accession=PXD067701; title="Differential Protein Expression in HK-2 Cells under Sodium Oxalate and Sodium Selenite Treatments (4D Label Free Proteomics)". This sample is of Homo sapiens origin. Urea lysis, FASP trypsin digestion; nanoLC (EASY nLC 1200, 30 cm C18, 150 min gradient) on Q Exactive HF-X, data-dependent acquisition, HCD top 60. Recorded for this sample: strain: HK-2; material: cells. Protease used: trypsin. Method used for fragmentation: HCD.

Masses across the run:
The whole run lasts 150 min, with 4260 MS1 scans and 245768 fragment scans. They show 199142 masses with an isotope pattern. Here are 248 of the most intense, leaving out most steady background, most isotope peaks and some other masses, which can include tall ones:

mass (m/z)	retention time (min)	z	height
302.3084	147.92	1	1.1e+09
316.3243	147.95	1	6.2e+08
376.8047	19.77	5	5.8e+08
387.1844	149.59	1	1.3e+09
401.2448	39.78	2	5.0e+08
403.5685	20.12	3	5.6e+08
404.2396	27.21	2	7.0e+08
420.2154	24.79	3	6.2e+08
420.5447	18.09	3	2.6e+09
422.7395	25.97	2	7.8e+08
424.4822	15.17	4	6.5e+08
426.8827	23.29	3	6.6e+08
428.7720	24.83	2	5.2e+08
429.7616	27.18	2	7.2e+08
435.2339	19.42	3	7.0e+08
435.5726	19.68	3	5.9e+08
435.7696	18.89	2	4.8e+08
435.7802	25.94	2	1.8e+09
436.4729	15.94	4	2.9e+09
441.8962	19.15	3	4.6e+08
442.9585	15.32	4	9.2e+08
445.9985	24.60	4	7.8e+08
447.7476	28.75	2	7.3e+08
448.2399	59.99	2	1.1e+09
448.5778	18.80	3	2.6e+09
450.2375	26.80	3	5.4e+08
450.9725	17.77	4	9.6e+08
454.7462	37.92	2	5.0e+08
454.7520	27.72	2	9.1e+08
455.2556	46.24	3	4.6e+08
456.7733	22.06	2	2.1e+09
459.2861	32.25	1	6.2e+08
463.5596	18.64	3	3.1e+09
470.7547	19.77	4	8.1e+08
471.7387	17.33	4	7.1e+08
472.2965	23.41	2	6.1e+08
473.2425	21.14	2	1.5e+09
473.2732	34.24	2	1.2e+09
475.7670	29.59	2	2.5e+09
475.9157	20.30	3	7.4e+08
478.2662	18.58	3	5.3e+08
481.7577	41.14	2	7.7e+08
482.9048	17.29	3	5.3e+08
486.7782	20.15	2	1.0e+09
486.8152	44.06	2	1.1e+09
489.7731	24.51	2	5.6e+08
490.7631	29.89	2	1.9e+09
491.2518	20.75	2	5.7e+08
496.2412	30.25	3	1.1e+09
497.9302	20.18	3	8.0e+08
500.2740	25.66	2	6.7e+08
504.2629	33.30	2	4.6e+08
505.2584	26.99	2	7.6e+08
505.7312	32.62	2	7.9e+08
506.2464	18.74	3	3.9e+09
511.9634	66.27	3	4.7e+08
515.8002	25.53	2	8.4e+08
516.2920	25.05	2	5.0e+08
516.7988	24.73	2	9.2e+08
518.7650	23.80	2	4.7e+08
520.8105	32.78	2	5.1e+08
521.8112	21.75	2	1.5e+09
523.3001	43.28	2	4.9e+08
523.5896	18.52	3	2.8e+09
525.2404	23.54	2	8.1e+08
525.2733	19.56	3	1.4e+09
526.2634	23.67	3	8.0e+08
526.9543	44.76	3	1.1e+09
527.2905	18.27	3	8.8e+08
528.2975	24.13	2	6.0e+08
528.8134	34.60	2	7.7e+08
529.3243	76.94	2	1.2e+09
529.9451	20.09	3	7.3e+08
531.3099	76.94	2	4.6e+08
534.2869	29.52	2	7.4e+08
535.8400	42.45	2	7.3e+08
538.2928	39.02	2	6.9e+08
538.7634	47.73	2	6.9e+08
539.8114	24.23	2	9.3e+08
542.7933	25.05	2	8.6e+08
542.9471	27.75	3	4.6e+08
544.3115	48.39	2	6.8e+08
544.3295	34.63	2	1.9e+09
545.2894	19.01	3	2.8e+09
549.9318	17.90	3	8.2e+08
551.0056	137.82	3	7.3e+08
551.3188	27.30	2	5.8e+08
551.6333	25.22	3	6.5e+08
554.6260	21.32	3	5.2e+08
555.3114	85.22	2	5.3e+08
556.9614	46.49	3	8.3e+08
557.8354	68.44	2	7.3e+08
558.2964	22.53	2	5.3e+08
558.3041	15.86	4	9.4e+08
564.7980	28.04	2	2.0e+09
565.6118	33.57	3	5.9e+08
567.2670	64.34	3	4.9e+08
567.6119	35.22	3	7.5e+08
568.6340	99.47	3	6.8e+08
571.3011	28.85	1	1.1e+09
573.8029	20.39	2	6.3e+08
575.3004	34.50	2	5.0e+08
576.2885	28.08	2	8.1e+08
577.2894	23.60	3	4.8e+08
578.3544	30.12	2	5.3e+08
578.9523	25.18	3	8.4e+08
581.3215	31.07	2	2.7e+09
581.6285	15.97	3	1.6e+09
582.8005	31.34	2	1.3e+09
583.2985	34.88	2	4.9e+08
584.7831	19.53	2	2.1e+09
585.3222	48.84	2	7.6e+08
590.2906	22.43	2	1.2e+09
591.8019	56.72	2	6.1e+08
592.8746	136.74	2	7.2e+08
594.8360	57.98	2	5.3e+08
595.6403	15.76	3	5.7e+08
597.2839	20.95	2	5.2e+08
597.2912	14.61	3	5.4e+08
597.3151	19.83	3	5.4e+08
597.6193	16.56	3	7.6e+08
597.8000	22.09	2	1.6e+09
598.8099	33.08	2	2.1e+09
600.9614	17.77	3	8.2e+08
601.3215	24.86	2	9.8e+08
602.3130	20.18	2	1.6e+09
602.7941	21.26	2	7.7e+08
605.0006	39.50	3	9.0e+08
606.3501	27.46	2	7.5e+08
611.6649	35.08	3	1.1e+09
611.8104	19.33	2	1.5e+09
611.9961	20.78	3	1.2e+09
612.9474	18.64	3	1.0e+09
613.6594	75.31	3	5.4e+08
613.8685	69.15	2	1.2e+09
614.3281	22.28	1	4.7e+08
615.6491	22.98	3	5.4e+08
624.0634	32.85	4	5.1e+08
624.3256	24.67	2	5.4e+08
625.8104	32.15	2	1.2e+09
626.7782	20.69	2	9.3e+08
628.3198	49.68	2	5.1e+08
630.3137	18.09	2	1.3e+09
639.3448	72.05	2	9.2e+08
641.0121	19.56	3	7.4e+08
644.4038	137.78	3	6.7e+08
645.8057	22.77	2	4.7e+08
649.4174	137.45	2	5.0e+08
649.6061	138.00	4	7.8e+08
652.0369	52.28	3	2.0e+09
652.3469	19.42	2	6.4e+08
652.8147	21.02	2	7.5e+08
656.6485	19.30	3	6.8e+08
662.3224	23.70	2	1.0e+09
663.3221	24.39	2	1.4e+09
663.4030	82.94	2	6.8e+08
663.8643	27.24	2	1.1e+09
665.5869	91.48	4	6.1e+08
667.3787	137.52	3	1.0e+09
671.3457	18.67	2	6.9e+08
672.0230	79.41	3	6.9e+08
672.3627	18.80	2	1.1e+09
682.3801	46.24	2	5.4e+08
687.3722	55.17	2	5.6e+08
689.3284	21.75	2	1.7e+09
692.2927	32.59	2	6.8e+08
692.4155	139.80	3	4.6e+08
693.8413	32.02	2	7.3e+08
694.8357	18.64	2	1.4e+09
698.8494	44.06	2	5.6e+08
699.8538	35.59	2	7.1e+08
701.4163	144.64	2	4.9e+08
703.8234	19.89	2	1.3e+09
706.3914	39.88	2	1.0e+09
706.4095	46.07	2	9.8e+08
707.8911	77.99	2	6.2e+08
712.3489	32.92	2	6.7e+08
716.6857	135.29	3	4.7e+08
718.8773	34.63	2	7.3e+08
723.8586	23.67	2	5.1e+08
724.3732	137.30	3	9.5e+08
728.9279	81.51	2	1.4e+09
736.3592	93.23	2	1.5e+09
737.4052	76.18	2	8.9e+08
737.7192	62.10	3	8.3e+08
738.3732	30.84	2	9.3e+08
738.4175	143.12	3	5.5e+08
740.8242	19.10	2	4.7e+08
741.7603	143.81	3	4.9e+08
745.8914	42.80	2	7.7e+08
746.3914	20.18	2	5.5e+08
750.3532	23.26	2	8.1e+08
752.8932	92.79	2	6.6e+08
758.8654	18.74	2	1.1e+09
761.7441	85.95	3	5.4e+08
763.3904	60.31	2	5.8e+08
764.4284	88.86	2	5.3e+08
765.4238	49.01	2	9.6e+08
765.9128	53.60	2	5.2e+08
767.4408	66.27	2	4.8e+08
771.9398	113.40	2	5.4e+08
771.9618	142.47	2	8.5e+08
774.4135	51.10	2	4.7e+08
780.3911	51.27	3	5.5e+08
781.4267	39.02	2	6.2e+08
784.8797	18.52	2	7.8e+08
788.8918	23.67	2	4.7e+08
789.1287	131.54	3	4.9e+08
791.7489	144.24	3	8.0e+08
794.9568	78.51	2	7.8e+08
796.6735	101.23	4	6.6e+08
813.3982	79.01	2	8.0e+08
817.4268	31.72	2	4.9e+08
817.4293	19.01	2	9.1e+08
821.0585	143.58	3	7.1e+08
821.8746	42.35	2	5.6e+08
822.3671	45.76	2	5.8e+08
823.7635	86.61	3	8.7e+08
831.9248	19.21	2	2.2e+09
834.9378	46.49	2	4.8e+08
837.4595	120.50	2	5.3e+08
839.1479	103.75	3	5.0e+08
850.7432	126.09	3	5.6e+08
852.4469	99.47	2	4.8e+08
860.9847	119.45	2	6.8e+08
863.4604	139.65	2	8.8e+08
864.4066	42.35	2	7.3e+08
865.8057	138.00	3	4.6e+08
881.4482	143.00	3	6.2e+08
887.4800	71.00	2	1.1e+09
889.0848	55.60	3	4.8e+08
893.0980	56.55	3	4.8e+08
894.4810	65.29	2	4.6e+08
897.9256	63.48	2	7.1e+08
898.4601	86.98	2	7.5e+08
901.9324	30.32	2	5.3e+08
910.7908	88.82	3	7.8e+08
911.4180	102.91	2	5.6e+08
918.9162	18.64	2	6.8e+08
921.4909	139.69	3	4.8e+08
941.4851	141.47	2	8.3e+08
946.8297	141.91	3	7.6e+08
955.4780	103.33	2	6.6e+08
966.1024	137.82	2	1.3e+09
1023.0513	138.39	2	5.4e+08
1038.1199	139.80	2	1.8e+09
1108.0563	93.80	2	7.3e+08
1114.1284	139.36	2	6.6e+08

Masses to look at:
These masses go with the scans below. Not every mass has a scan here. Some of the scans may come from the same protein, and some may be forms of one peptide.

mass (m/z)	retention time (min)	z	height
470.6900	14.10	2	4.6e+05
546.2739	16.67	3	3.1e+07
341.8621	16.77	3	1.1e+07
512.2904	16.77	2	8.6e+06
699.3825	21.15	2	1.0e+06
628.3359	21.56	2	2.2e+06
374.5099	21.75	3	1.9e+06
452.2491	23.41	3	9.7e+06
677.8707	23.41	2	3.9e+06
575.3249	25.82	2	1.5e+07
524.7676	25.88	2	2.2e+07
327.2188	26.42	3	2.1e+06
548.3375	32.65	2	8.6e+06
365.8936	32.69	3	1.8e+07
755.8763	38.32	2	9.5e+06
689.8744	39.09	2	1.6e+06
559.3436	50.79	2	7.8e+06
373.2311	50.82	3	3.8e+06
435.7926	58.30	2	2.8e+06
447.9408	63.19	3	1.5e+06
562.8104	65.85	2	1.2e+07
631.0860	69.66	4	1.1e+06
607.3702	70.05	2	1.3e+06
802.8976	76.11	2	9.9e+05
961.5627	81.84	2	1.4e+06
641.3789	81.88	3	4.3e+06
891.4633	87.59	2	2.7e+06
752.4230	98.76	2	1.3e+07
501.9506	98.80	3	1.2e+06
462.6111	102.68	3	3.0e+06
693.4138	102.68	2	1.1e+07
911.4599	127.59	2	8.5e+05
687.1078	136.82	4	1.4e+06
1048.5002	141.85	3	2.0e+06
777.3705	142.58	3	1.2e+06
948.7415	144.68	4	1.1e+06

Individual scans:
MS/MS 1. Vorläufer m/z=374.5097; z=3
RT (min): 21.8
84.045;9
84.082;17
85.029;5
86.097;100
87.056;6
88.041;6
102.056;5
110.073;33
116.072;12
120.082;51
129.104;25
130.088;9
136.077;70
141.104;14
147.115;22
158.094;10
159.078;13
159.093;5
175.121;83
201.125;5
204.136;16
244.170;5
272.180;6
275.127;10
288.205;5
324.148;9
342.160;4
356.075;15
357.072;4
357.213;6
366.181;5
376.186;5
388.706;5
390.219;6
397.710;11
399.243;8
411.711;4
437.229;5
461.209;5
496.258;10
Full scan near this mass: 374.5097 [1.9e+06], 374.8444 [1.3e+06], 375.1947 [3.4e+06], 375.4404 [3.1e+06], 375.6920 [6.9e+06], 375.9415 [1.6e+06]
Peak identities: 84.08 imm K-NH3, 88.04 a1+, 110.07 imm H, 120.08 imm F, 129.10 y1-H2O+, 130.09 y1-NH3+, 147.12 y1+, 159.08 a2+, 204.14 y2+, 366.18 y7++, 376.19 y4+
Sequences that fit:
  DAGFHFAGDGK - 0.60

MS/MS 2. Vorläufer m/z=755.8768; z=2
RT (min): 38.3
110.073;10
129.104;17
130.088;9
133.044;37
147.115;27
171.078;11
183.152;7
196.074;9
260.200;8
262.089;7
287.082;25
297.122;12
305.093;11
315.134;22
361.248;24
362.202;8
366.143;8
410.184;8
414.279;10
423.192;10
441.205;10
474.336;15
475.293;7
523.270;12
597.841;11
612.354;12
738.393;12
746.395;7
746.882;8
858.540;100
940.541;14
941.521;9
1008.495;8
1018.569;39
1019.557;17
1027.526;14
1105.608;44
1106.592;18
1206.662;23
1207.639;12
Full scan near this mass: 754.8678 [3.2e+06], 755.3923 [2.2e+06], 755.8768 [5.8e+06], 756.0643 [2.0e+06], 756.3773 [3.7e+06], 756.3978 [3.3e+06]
Peak identities: 129.10 y1-H2O+, 130.09 y1-NH3+, 133.04 imm C(cam), 147.12 y1+, 260.20 y2+, 262.09 int. C(cam)T, 287.08 b3-H2O+, 305.09 b3+, 361.25 y3+, 474.34 y4+, 858.54 y8+, 1018.57 y9+, 1105.61 y10+, 1206.66 y11+
Sequences that fit:
  GSC(cam)TSC(cam)PSSIITLK - 0.99

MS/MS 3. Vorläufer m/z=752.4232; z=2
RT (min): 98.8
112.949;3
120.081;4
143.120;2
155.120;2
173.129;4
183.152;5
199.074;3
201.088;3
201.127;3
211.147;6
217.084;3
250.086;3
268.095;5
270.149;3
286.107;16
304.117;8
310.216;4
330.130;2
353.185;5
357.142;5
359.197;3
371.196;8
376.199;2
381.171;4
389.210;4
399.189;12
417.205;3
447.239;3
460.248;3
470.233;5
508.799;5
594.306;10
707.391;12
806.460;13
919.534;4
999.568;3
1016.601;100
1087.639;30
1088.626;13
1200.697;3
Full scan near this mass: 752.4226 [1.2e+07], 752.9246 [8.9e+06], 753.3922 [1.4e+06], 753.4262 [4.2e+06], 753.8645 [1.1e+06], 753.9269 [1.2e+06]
Peak identities: 120.08 imm F, 173.13 int. SI-CO, 183.15 int. PI-CO, 199.07 b2-H2O+, 201.13 int. SI, 211.15 int. PI, 217.08 b2+, 286.11 b3-H2O+, 304.12 b3+, 310.22 int. PIV, 359.20 int. SSIA, 376.20 y3+, 389.21 a4+, 399.19 b4-H2O+, 417.21 b4+, 447.24 y4+, 470.23 b5-H2O+, 508.80 y9++, 594.31 y5+, 707.39 y6+, 806.46 y7+, 919.53 y8+, 999.57 y9-NH3+, 1016.60 y9+, 1087.64 y10+
Sequences that fit:
  ESSIAPIVIFASNR - 0.99

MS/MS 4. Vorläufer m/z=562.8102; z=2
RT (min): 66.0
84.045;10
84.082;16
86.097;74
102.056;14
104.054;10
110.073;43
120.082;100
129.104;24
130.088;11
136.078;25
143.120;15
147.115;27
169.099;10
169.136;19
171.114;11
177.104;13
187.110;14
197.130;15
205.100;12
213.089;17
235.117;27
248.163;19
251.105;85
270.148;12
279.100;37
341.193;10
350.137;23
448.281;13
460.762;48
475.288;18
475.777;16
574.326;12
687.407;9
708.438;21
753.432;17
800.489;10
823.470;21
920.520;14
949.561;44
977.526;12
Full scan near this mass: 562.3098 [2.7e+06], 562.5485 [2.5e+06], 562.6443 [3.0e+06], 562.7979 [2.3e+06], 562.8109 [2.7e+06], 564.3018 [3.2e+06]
Peak identities: 84.08 imm K-NH3, 86.10 imm L/I, 120.08 imm F, 129.10 y1-H2O+, 130.09 y1-NH3+, 147.12 y1+, 177.10 a2+, 205.10 b2+, 213.09 int. PD, 248.16 y2+, 448.28 y4+, 460.76 y8++, 708.44 y6+, 823.47 y7+, 920.52 y8+, 977.53 y9+
Sequences that fit:
  FGPDFITVTK - 0.99

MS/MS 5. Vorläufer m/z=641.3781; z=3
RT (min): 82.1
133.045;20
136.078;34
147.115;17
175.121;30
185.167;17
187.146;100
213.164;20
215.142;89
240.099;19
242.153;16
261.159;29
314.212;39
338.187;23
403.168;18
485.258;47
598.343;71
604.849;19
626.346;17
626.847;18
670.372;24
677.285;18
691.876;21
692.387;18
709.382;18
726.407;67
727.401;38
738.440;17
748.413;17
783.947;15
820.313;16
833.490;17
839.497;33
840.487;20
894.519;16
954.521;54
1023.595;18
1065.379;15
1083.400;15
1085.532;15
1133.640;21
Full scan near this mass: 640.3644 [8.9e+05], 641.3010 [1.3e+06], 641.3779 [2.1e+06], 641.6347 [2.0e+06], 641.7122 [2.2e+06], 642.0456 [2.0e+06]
Peak identities: 147.12 y1+, 187.15 a2+, 215.14 b2+, 261.16 y2+, 314.21 b3+, 626.35 y12++, 626.85 y12++ isotope, 691.88 y13++, 709.38 b14-H2O++, 738.44 y7+, 748.41 y14++, 894.52 y9+
Sequences that fit:
  TLVLLMGK(carb)EGVHGGLINK - 0.85

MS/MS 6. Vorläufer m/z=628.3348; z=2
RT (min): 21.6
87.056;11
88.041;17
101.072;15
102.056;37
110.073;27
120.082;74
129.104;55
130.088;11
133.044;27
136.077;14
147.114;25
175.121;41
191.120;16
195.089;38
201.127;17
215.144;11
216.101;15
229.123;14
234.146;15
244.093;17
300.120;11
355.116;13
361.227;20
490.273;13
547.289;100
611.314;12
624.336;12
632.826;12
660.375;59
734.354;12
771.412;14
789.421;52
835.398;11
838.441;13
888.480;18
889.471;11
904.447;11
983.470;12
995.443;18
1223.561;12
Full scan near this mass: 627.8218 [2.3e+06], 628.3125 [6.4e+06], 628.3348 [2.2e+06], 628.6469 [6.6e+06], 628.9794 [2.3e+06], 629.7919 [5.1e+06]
Peak identities: 102.06 imm E, 110.07 imm H, 129.10 y1-H2O+, 130.09 y1-NH3+, 133.04 imm C(cam), 147.11 y1+, 195.09 b2+, 234.15 y2+, 355.12 b3+, 771.41 y8-NH3+
Sequences that fit:
  GHC(cam)LEAAAVLSK - 0.45

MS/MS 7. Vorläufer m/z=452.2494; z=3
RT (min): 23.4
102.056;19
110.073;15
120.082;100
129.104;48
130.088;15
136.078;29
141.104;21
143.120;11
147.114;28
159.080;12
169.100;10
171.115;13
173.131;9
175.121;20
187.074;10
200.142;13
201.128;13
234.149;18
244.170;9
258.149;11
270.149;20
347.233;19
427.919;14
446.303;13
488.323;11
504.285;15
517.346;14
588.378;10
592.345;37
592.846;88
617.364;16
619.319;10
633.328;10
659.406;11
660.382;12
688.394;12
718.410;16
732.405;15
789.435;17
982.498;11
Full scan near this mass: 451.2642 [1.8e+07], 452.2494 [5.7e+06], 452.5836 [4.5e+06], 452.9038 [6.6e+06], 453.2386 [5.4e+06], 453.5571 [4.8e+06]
Peak identities: 102.06 imm E, 110.07 imm H, 129.10 a2+, 130.09 y1-NH3+, 147.11 y1+, 234.15 y2+, 347.23 y3+, 446.30 y4+, 517.35 y5+, 588.38 y6+
Sequences that fit:
  VGHC(cam)LEAAAVLSK - 0.99

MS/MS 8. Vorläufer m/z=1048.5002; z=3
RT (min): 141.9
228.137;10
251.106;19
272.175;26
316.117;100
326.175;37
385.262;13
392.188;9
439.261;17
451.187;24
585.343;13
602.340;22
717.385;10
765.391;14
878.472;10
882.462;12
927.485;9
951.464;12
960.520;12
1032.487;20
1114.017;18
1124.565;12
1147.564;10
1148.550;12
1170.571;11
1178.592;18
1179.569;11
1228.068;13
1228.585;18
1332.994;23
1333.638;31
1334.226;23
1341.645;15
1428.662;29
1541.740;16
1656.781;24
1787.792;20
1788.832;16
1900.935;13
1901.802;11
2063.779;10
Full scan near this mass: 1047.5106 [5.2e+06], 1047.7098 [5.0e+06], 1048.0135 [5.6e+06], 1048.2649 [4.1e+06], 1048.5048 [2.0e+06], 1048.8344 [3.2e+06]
Peak identities: 316.12 b3+, 602.34 y5+, 717.39 y6+, 1032.49 y17++, 1114.02 y18++, 1170.57 y19++, 1178.59 y10+, 1228.07 y20++, 1341.65 y11+, 1428.66 y12+, 1541.74 y13+, 1656.78 y14+, 1787.79 y15+, 1900.94 y16+
Sequences that fit:
  AEDYPIDLYYLMDLSYSMKDDLENVK - 0.99

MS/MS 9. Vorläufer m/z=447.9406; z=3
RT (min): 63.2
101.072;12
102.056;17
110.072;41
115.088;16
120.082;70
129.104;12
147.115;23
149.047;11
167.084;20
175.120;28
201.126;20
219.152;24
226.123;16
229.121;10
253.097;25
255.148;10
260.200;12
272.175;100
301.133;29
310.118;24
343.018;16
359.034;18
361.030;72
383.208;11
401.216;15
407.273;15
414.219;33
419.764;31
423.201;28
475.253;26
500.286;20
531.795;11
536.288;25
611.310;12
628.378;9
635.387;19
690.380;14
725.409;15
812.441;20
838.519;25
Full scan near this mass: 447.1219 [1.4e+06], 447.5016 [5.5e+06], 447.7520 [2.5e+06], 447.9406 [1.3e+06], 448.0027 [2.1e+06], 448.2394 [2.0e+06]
Peak identities: 120.08 imm F, 175.12 y1+, 219.15 a2+, 255.15 y2-NH3+, 272.18 y2+, 419.76 y7++, 628.38 y5+, 838.52 y7+
Sequences that fit:
  FVSGLPLDIKPR - 0.75

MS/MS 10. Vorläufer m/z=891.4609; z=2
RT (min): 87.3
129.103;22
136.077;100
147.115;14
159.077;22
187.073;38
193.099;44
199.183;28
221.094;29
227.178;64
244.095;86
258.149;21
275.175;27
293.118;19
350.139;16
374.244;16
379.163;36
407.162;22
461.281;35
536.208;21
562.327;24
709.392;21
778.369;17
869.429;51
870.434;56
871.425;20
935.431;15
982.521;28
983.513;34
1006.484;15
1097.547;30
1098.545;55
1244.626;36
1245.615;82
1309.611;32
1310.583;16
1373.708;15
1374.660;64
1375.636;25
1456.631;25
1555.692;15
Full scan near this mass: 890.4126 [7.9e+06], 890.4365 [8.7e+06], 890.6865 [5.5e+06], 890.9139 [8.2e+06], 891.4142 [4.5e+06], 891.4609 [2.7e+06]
Peak identities: 129.10 y1-H2O+, 147.12 y1+, 199.18 a2+, 227.18 b2+, 778.37 y15++, 935.43 y9+, 1006.48 y10+, 1309.61 y13+, 1456.63 y14+, 1555.69 y15+
Sequences that fit:
  LLVFSTDAGFHFAGDGK - 0.90
Likely co-fragmented peptide: DAGYEFDIC(cam)FTSVQK/2 at m/z 890.41, with 187.07 b2+, 244.10 b3+, 275.18 y2+, 374.24 y3+, 407.16 b4+, 562.33 y5+, 709.39 y6+, 869.43 y7+

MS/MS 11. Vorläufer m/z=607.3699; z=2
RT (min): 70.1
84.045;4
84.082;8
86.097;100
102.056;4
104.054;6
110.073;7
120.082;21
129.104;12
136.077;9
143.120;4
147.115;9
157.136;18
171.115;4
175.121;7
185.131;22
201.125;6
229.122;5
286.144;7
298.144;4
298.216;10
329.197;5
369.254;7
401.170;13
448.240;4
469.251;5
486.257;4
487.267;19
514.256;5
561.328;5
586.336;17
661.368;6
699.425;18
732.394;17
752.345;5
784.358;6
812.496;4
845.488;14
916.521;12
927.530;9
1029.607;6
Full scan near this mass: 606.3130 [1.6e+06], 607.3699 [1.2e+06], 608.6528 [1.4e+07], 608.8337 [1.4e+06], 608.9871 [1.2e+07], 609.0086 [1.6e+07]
Peak identities: 84.05 imm E-H2O, 84.08 imm K-NH3, 86.10 imm L/I, 102.06 imm E, 129.10 y1-H2O+, 143.12 int. LG-CO, 147.12 y1+, 157.14 a2+, 171.12 int. LG, 185.13 b2+, 298.22 b3+, 369.25 b4+, 732.39 y7+, 845.49 y8+, 916.52 y9+, 1029.61 y10+
Sequences that fit:
  LALAIAQELGSK - 0.90

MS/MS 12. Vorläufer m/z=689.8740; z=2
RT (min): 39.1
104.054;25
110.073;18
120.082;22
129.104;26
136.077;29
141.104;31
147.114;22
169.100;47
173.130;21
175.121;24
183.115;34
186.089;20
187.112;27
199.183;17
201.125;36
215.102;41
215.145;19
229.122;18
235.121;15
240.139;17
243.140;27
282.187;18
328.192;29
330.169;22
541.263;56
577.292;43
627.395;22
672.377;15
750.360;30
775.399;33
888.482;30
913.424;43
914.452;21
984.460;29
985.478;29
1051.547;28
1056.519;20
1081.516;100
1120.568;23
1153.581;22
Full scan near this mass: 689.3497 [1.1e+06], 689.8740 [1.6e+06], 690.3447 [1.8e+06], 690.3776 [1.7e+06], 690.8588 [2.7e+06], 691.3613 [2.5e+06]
Peak identities: 129.10 y1-H2O+, 136.08 imm Y, 147.11 y1+, 187.11 a2+, 215.10 b2+, 328.19 b3+, 775.40 y8+, 888.48 y9+, 1051.55 y10+
Sequences that fit:
  DVIYIEANSGAVK - 0.85

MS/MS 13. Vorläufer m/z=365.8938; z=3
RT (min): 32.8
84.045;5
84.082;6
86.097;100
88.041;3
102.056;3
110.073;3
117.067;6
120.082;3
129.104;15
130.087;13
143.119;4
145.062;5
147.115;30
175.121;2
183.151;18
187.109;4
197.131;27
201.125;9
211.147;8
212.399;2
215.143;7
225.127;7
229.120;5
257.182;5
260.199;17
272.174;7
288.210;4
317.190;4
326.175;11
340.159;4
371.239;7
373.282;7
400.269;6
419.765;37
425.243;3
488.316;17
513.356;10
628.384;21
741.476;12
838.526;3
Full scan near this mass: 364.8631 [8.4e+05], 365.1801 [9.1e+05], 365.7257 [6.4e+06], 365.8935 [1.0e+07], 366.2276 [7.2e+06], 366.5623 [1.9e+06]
Peak identities: 84.08 imm K-NH3, 86.10 imm L/I, 88.04 imm D, 117.07 a2+, 145.06 b2+, 175.12 y1+, 183.15 int. LP-CO, 201.13 int. LD-CO, 211.15 int. LP, 229.12 int. LD, 257.18 y4++, 272.17 y2+, 326.18 int. PLD, 371.24 y6++, 400.27 y3+, 419.77 y7++, 513.36 y4+, 628.38 y5+, 741.48 y6+, 838.53 y7+
Sequences that fit:
  SGLPLDIKPR - 0.99

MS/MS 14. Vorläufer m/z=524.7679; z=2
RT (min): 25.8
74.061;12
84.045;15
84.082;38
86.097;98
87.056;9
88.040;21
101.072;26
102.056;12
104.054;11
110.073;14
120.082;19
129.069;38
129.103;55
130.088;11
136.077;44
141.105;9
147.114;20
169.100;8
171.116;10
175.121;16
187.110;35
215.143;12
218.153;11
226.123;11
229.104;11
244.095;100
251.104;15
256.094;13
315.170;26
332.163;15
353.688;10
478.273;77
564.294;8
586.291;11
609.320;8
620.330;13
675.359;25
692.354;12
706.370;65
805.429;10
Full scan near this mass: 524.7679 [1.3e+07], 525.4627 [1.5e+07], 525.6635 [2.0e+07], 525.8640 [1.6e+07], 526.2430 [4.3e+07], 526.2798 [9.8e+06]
Peak identities: 84.08 imm K-NH3, 88.04 imm D, 101.07 a2+, 104.05 imm M, 129.07 b2+, 129.10 y1-H2O+, 130.09 y1-NH3+, 136.08 imm Y, 147.11 y1+, 218.15 y2+, 244.10 b3+, 332.16 int. PYA, 353.69 y6++, 478.27 y4+, 609.32 y5+, 706.37 y6+, 805.43 y7+
Sequences that fit:
  GADVPMPYAK - 0.99

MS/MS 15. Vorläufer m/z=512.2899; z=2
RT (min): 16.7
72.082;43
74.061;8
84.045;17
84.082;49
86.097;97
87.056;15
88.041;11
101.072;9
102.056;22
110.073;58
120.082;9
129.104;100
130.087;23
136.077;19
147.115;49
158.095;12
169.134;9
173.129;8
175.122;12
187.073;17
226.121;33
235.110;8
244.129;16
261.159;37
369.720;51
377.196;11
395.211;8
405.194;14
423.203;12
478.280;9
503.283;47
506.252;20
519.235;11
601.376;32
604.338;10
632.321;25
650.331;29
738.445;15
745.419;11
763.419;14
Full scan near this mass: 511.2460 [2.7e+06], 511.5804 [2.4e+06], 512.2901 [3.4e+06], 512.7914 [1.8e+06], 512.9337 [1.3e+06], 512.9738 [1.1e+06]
Peak identities: 72.08 imm V, 84.05 imm E-H2O, 84.08 imm K-NH3, 86.10 imm L/I, 87.06 imm N, 102.06 a1+, 110.07 imm H, 129.10 y1-H2O+, 130.09 y1-NH3+, 147.12 y1+, 187.07 b2+, 244.13 y2-NH3+, 261.16 y2+, 369.72 y7++, 395.21 a4+, 405.19 b4-H2O+, 423.20 b4+, 503.28 prec-H2O++, 519.24 b6-H2O+, 601.38 y6+, 632.32 b7-H2O+, 650.33 b7+, 763.42 b8+
Sequences that fit:
  EGVHGGLINK - 0.99

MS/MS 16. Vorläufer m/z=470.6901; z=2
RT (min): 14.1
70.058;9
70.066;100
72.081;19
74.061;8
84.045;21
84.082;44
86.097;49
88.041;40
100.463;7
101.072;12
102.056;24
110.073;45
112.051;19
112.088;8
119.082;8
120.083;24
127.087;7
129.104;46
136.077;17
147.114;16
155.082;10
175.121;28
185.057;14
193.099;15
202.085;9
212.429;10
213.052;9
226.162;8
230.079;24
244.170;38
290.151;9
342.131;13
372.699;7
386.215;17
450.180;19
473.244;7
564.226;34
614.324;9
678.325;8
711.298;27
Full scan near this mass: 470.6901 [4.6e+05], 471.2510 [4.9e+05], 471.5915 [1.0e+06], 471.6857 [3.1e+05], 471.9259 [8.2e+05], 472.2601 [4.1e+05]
Peak identities: 88.04 a1+, 112.09 imm R-NH3, 120.08 imm F, 175.12 y1+, 202.09 a2+, 213.05 b2-NH3+, 230.08 b2+, 290.15 y2+, 450.18 y3+, 564.23 y4+, 711.30 y5+
Sequences that fit:
  DNFNC(cam)DR - 0.99

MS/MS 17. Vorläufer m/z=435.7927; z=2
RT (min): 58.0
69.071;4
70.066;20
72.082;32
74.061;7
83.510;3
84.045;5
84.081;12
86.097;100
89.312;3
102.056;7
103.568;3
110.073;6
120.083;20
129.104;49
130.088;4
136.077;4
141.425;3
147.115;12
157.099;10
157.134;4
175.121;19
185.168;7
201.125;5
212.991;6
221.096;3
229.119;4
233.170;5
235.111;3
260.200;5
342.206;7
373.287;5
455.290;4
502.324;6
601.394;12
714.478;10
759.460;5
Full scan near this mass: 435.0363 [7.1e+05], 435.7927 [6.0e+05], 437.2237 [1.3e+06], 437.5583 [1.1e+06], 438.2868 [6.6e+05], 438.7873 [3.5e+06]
Peak identities: 72.08 imm V, 84.05 imm E-H2O, 84.08 imm K-NH3, 86.10 imm L/I, 102.06 imm E, 129.10 a2+, 130.09 y1-NH3+, 147.12 y1+, 157.10 b2+, 201.13 int. VE-CO, 229.12 int. VE, 260.20 y2+, 342.21 int. IVE, 373.29 y3+, 455.29 int. IVEL, 502.32 y4+, 601.39 y5+, 714.48 y6+
Sequences that fit:
  GVIVELIK - 0.99

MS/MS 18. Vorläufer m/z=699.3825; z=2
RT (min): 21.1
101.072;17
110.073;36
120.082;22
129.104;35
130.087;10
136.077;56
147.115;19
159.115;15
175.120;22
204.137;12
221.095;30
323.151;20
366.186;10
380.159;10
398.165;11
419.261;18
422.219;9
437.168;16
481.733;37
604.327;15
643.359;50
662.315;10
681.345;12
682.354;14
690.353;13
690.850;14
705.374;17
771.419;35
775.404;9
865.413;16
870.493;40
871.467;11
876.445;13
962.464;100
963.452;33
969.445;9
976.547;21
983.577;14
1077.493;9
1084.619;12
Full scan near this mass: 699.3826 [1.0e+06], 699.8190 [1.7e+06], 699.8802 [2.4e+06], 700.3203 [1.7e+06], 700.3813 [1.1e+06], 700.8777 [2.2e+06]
Peak identities: 110.07 imm H, 129.10 y1-H2O+, 130.09 y1-NH3+, 147.12 y1+, 204.14 y2+, 323.15 b3+, 422.22 b4+, 976.55 y10+
Sequences that fit:
  ANHVSGTLETALGK - 0.75

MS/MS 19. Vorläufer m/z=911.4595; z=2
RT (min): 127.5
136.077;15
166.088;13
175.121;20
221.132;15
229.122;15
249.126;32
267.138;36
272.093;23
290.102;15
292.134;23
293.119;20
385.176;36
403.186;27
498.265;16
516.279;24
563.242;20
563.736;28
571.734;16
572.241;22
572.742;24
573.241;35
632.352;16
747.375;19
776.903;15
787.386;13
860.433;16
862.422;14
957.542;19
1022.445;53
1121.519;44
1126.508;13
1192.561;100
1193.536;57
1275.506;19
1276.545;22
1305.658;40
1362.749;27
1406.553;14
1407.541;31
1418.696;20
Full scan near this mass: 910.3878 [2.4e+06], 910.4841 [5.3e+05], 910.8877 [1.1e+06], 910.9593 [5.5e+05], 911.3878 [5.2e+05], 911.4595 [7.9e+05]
Peak identities: 175.12 y1+, 272.09 b3-H2O+, 290.10 b3+, 385.18 b4-H2O+, 403.19 b4+, 498.27 b5-H2O+, 516.28 b5+, 632.35 y5+, 747.38 y6+, 862.42 y7+, 1022.45 y8+, 1121.52 y9+, 1192.56 y10+, 1305.66 y11+, 1418.70 y12+
Sequences that fit:
  DSSILIAVC(cam)DDASIWR at M+1 - 0.99

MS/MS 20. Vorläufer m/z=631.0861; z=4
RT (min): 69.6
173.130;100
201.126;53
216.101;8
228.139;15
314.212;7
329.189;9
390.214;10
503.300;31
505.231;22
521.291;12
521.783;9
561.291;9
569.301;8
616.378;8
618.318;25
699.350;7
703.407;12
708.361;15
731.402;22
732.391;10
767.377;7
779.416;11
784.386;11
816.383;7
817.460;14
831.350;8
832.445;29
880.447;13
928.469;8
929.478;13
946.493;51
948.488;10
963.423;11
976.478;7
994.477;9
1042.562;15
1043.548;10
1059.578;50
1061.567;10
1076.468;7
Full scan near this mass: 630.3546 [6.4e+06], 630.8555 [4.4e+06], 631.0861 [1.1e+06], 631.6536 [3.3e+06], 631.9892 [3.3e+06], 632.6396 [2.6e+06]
Peak identities: 699.35 y13++
Sequences that fit:
  LPPHDPGTPVLSVVDMHTGGEPLR - 0.50
Likely co-fragmented peptide: KDDPLTNLNTAFDVAEK/3 at m/z 631.00, with 561.29 y5+, 708.36 y6+, 784.39 b7+, 880.45 y8+

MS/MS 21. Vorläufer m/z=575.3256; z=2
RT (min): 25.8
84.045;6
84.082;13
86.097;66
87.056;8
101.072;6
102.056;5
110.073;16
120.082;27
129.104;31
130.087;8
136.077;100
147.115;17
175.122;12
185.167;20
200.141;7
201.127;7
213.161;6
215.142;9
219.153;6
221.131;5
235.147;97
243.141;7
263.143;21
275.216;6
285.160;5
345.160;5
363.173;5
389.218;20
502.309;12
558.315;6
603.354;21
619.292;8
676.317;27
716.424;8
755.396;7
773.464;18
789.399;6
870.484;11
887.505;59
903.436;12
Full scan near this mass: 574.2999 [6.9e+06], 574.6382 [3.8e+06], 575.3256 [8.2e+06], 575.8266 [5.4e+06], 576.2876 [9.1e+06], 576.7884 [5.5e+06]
Peak identities: 84.05 imm Q-NH3, 84.08 imm K-NH3, 86.10 imm L/I, 87.06 imm N, 101.07 imm Q, 129.10 y1-H2O+, 130.09 y1-NH3+, 136.08 imm Y, 147.12 y1+, 215.14 int. LT, 235.15 a2+, 243.14 y5-NH3++, 263.14 b2+, 285.16 int. NGL, 389.22 y4+, 502.31 y5+, 603.35 y6+, 773.46 y8+, 870.48 y9-NH3+, 887.51 y9+
Sequences that fit:
  YVNGLTLGGQK - 0.99

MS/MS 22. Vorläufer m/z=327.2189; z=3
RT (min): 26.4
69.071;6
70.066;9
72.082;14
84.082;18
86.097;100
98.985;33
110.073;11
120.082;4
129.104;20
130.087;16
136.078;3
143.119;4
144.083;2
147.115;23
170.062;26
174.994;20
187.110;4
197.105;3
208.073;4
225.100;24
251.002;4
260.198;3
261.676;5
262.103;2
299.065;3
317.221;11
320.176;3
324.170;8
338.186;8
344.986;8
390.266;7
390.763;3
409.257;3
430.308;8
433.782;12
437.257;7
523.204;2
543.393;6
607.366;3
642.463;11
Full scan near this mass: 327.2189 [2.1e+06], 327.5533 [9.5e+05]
Peak identities: 72.08 imm V, 84.08 imm K-NH3, 86.10 imm L/I, 110.07 imm H, 129.10 y1-H2O+, 130.09 y1-NH3+, 147.12 y1+, 197.11 int. SH-CO, 225.10 int. SH, 260.20 y2+, 317.22 y3+, 320.18 b3-H2O+, 324.17 int. SHV, 338.19 b3+, 390.27 y7++, 430.31 y4+, 433.78 y8++, 437.26 b4+, 543.39 y5+, 642.46 y6+
Sequences that fit:
  ISHVIIGLK - 0.99

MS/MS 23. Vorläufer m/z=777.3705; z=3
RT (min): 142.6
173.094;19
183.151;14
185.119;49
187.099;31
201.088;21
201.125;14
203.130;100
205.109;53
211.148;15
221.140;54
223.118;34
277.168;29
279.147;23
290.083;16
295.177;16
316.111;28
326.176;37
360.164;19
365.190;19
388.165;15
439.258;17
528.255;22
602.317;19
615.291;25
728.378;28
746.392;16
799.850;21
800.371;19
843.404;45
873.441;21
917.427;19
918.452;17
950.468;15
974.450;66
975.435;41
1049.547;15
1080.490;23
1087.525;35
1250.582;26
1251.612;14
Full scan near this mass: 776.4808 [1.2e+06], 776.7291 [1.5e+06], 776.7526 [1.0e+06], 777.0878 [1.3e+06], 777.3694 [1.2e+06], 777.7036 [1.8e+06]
Relative to scan 8, this peptide measures about 813.39 Da lighter. The peaks in common include scan 8's b3+. Moved by the same mass: that scan's y11+ to 528.26 (y4+ here), y14+ to 843.40 (y7+ here), y16+ to 1087.53 (y9+ here).
Peak identities: 173.09 a2+, 201.09 b2+, 316.11 b3+, 326.18 int. PID, 360.16 int. LMD, 365.19 y3+, 439.26 int. PIDL, 528.26 y4+, 615.29 y5+, 728.38 y6+, 843.40 y7+, 917.43 b8+, 974.45 y8+, 1080.49 b9+, 1087.53 y9+, 1250.58 y10+
Sequences that fit:
  AEDYPIDLYYLMDLSYSMK - 0.99

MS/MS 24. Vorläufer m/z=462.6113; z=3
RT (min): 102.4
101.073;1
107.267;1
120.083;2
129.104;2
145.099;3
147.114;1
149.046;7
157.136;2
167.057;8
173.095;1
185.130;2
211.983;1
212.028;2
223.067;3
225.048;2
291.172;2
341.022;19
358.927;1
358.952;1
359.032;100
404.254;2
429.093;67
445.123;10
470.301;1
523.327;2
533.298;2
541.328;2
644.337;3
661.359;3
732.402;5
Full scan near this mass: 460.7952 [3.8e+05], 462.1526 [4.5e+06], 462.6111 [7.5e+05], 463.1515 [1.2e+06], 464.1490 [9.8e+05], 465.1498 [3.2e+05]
Relative to scan 11, the neutral mass is about 172.09 Da heavier. Shared peaks include scan 11's y1+ and y7+. Moved by the same mass: scan 11's b3+ to 470.30 (b5+ here).
Peak identities: 101.07 imm Q, 129.10 y1-H2O+, 145.10 a2+, 147.11 y1+, 173.10 b2+, 291.17 y3+, 404.25 y4+, 470.30 b5+, 523.33 b6-H2O+, 533.30 y5+, 644.34 y6-NH3+, 661.36 y6+, 732.40 y7+
Sequences that fit:
  TALALAIAQELGSK - 0.90

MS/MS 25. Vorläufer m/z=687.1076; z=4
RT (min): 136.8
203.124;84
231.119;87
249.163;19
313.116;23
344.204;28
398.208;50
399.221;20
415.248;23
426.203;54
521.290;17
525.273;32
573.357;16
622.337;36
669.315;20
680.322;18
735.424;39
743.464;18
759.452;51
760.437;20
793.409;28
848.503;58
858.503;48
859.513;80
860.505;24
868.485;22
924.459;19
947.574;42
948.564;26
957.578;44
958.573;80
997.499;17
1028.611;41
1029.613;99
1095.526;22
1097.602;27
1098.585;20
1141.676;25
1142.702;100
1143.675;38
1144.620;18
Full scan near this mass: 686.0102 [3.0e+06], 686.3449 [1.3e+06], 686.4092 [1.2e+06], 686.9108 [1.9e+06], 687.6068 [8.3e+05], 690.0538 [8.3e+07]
Peak identities: 669.32 b12++, 759.45 y7+, 858.50 y8+, 859.51 y8+ isotope
Sequences that fit:
  VDIDDHTDLAIEYEVSAVPTVLAMK at M+1 - 0.60

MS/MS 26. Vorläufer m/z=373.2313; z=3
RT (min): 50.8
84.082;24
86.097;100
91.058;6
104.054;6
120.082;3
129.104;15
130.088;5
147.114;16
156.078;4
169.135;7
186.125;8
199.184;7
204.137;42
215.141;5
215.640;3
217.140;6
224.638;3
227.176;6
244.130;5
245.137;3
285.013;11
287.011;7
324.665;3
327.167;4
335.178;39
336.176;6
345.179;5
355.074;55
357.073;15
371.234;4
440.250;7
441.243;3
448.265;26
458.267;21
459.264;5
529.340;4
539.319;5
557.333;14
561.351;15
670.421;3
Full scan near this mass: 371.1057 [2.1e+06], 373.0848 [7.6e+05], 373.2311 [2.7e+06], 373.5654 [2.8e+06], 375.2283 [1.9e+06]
Peak identities: 84.08 imm K-NH3, 86.10 imm L/I, 104.05 imm M, 129.10 y1-H2O+, 130.09 y1-NH3+, 147.11 y1+, 186.13 y2-H2O+, 199.18 int. LL-CO, 204.14 y2+, 215.14 int. TL, 224.64 y4++, 227.18 int. LL, 244.13 b2+, 327.17 b3-H2O+, 335.18 y3+, 345.18 b3+, 440.25 b4-H2O+, 441.24 b4-NH3+, 448.27 y4+, 458.27 b4+, 529.34 a5+, 539.32 b5-H2O+, 557.33 b5+, 561.35 y5+, 670.42 b6+
Sequences that fit:
  DKTLVLLMGK - 0.99

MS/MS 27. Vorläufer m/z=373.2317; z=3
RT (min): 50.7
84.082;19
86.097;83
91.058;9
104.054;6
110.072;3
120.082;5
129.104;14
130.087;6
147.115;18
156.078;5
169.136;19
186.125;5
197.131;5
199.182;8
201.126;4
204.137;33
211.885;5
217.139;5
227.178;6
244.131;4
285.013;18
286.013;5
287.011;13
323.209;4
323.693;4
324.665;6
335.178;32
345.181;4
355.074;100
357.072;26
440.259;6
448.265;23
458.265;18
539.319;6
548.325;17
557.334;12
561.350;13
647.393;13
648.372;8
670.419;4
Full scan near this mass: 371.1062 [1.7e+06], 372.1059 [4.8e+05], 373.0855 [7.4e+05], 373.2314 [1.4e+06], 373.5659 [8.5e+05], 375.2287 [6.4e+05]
Same precursor as scan 26 and at about the same time. Recurring here: scan 26's b4+, b5+, b6+, y1+, y2+, y3+, y4+ and y5+.
Peak identities: 84.08 imm K-NH3, 86.10 imm L/I, 104.05 imm M, 129.10 y1-H2O+, 130.09 y1-NH3+, 147.12 y1+, 186.13 y2-H2O+, 199.18 int. LL-CO, 204.14 y2+, 227.18 int. LL, 244.13 b2+, 335.18 y3+, 345.18 b3+, 440.26 b4-H2O+, 448.27 y4+, 458.27 b4+, 539.32 b5-H2O+, 557.33 b5+, 561.35 y5+, 670.42 b6+
Sequences that fit:
  DKTLVLLMGK - 0.99

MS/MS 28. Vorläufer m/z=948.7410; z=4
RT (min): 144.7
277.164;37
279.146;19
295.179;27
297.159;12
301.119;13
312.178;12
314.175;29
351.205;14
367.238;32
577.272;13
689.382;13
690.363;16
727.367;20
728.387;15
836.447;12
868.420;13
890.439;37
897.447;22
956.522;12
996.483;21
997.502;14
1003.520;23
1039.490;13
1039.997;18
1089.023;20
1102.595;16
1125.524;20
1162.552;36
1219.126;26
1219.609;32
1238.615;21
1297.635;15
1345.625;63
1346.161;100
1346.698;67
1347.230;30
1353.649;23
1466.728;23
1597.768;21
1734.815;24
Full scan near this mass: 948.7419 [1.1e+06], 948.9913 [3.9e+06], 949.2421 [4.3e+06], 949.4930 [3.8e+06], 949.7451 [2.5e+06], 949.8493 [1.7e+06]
Peak identities: 301.12 int. DQG, 312.18 y2+, 314.18 int. IAE, 367.24 int. LVPG, 577.27 b5+, 689.38 y5+, 690.36 b6+, 836.45 y6+, 890.44 b8+, 897.45 y22+++, 996.48 y7+, 1003.52 b9+, 1039.49 y16++, 1040.00 y16++ isotope, 1089.02 y17++, 1102.60 b10+, 1125.52 y8+, 1162.55 y18++, 1238.62 y9+, 1353.65 y10+, 1466.73 y11+, 1597.77 y12+, 1734.82 y13+
Sequences that fit:
  YIDQGIAELVPGVLFVDEVHMLDIEC(cam)FTYLHR - 0.99

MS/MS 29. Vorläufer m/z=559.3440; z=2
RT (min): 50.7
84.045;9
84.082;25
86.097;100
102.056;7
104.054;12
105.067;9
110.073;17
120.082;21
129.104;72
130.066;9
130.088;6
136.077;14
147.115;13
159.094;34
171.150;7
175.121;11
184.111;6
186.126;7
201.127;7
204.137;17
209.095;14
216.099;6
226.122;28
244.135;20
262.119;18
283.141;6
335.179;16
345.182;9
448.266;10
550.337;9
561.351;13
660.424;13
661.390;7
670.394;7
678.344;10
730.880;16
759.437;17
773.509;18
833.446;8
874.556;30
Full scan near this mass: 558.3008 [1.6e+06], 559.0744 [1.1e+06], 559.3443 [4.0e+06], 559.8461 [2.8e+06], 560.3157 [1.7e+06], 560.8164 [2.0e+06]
Same neutral mass as scan 27, in a different charge state and at about the same time. The peaks in common include that scan's b2+, b3+, y1+, y2+, y3+, y4+ and y5+.
Peak identities: 84.08 imm K-NH3, 86.10 imm L/I, 104.05 imm M, 129.10 y1-H2O+, 130.09 y1-NH3+, 147.12 y1+, 186.13 y2-H2O+, 204.14 y2+, 226.12 b2-H2O+, 244.14 b2+, 335.18 y3+, 345.18 b3+, 448.27 y4+, 550.34 prec-H2O++, 561.35 y5+, 660.42 y6+, 773.51 y7+, 874.56 y8+
Sequences that fit:
  DKTLVLLMGK - 0.99

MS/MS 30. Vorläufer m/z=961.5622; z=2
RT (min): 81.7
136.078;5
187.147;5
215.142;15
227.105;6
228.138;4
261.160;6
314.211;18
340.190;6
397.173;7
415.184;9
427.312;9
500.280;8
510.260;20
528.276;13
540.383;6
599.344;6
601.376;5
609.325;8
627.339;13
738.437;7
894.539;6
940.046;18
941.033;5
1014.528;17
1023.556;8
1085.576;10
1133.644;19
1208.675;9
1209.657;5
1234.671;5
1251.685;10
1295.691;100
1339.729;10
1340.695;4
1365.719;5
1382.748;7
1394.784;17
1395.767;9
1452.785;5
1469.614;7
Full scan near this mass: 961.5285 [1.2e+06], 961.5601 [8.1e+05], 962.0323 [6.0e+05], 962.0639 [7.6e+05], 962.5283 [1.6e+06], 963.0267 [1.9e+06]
Peak identities: 187.15 a2+, 215.14 b2+, 228.14 int. GGL, 261.16 y2+, 314.21 b3+, 540.38 b5+, 601.38 y6+, 738.44 y7+, 894.54 y9+, 1023.56 y10+, 1234.67 y12-NH3+, 1251.69 y12+, 1365.72 y13-NH3+, 1382.75 y13+
Sequences that fit:
  TLVLLMGK(carb)EGVHGGLINK - 0.40

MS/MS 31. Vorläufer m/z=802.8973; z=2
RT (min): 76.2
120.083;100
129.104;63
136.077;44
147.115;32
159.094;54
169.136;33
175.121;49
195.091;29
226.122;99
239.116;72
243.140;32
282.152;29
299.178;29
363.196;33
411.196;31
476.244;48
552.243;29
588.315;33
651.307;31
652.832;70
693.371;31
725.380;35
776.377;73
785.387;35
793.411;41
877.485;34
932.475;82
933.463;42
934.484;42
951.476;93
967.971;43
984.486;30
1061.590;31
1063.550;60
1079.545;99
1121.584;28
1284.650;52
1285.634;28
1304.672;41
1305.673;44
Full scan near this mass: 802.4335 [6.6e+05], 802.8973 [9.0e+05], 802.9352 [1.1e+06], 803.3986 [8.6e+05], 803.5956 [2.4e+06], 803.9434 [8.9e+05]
Peak identities: 120.08 imm F, 159.09 imm W, 175.12 y1+, 652.83 y12++, 776.38 y7+, 932.48 y9+, 1079.55 y10+, 1304.67 y12+, 1305.67 y12+ isotope
Sequences that fit:
  GGWPQFGVGAEIC(cam)AR - 0.90

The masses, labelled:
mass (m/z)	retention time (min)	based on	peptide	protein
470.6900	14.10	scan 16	DNFNC(cam)DR	ITGB1
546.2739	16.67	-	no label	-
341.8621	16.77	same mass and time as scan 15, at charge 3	EGVHGGLINK	PFN1
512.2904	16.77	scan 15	EGVHGGLINK	PFN1
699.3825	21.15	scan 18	ANHVSGTLETALGK (uncertain)	GSDME, if the peptide is right
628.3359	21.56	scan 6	GHC(cam)LEAAAVLSK (only a guess)	PDHB, if the peptide is right
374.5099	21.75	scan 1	DAGFHFAGDGK (uncertain)	ITGB1, if the peptide is right
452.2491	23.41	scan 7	VGHC(cam)LEAAAVLSK	PDHB
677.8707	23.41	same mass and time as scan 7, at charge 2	VGHC(cam)LEAAAVLSK	PDHB
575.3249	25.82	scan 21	YVNGLTLGGQK	PFN1
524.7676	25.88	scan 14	GADVPMPYAK	PDHB
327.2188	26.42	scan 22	ISHVIIGLK	RUVBL1
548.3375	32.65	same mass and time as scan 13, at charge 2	SGLPLDIKPR	RBPMS
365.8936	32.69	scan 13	SGLPLDIKPR	RBPMS
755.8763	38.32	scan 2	GSC(cam)TSC(cam)PSSIITLK	NFU1
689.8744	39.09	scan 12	DVIYIEANSGAVK	RUVBL1
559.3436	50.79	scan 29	DKTLVLLMGK	PFN1
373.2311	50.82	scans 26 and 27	DKTLVLLMGK	PFN1
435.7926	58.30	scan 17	GVIVELIK	RUVBL1
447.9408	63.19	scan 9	FVSGLPLDIKPR (uncertain)	RBPMS, if the peptide is right
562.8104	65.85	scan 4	FGPDFITVTK	NFU1
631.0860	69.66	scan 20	LPPHDPGTPVLSVVDMHTGGEPLR (only a guess)	L3HYPDH, if the peptide is right
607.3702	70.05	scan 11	LALAIAQELGSK	RUVBL1
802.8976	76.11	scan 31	GGWPQFGVGAEIC(cam)AR	PDHB
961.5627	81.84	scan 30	TLVLLMGK(carb)EGVHGGLINK (only a guess)	PFN1, if the peptide is right
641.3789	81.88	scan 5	TLVLLMGK(carb)EGVHGGLINK	PFN1
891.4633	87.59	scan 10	LLVFSTDAGFHFAGDGK	ITGB1
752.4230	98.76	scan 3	ESSIAPIVIFASNR	RUVBL1
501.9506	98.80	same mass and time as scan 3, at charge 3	ESSIAPIVIFASNR	RUVBL1
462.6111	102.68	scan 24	TALALAIAQELGSK	RUVBL1
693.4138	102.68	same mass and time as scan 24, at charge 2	TALALAIAQELGSK	RUVBL1
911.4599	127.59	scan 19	DSSILIAVC(cam)DDASIWR at M+1	EED
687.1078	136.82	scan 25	VDIDDHTDLAIEYEVSAVPTVLAMK at M+1 (uncertain)	TXN2, if the peptide is right
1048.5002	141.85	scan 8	AEDYPIDLYYLMDLSYSMKDDLENVK	ITGB1
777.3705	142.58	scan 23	AEDYPIDLYYLMDLSYSMK	ITGB1
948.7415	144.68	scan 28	YIDQGIAELVPGVLFVDEVHMLDIEC(cam)FTYLHR	RUVBL1

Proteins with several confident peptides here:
- Scans 2 and 4: 2 peptides of NFU1 iron-sulfur cluster scaffold homolog, mitochondrial (NFU1, Q9UMS0). These scans cover residues 114-123 and 208-221 of its 254 residues.
- Scans 3, 11, 12, 17, 22, 24 and 28: 7 peptides of RuvB-like 1 (RUVBL1, Q9Y265). These scans cover residues 50-57, 77-90, 154-162, 189-201, 286-317 and 320-333 of its 456 residues.
- Scans 5, 15, 21, 26, 27 and 29: 4 peptides of Profilin-1 (PFN1, P07737). These scans cover residues 60-70 and 107-126 of its 140 residues. Scan 30 may belong here too.
- Scans 7, 14 and 31: 3 peptides of Pyruvate dehydrogenase E1 component subunit beta, mitochondrial (PDHB, P11177). These scans cover residues 246-258, 294-308 and 327-336 of its 359 residues. Scan 6 may belong here too.
- Scans 8, 10, 16 and 23: 4 peptides of Integrin beta-1 (ITGB1, P05556). These scans cover residues 138-163, 273-289 and 556-562 of its 798 residues. Scan 1 may belong here too.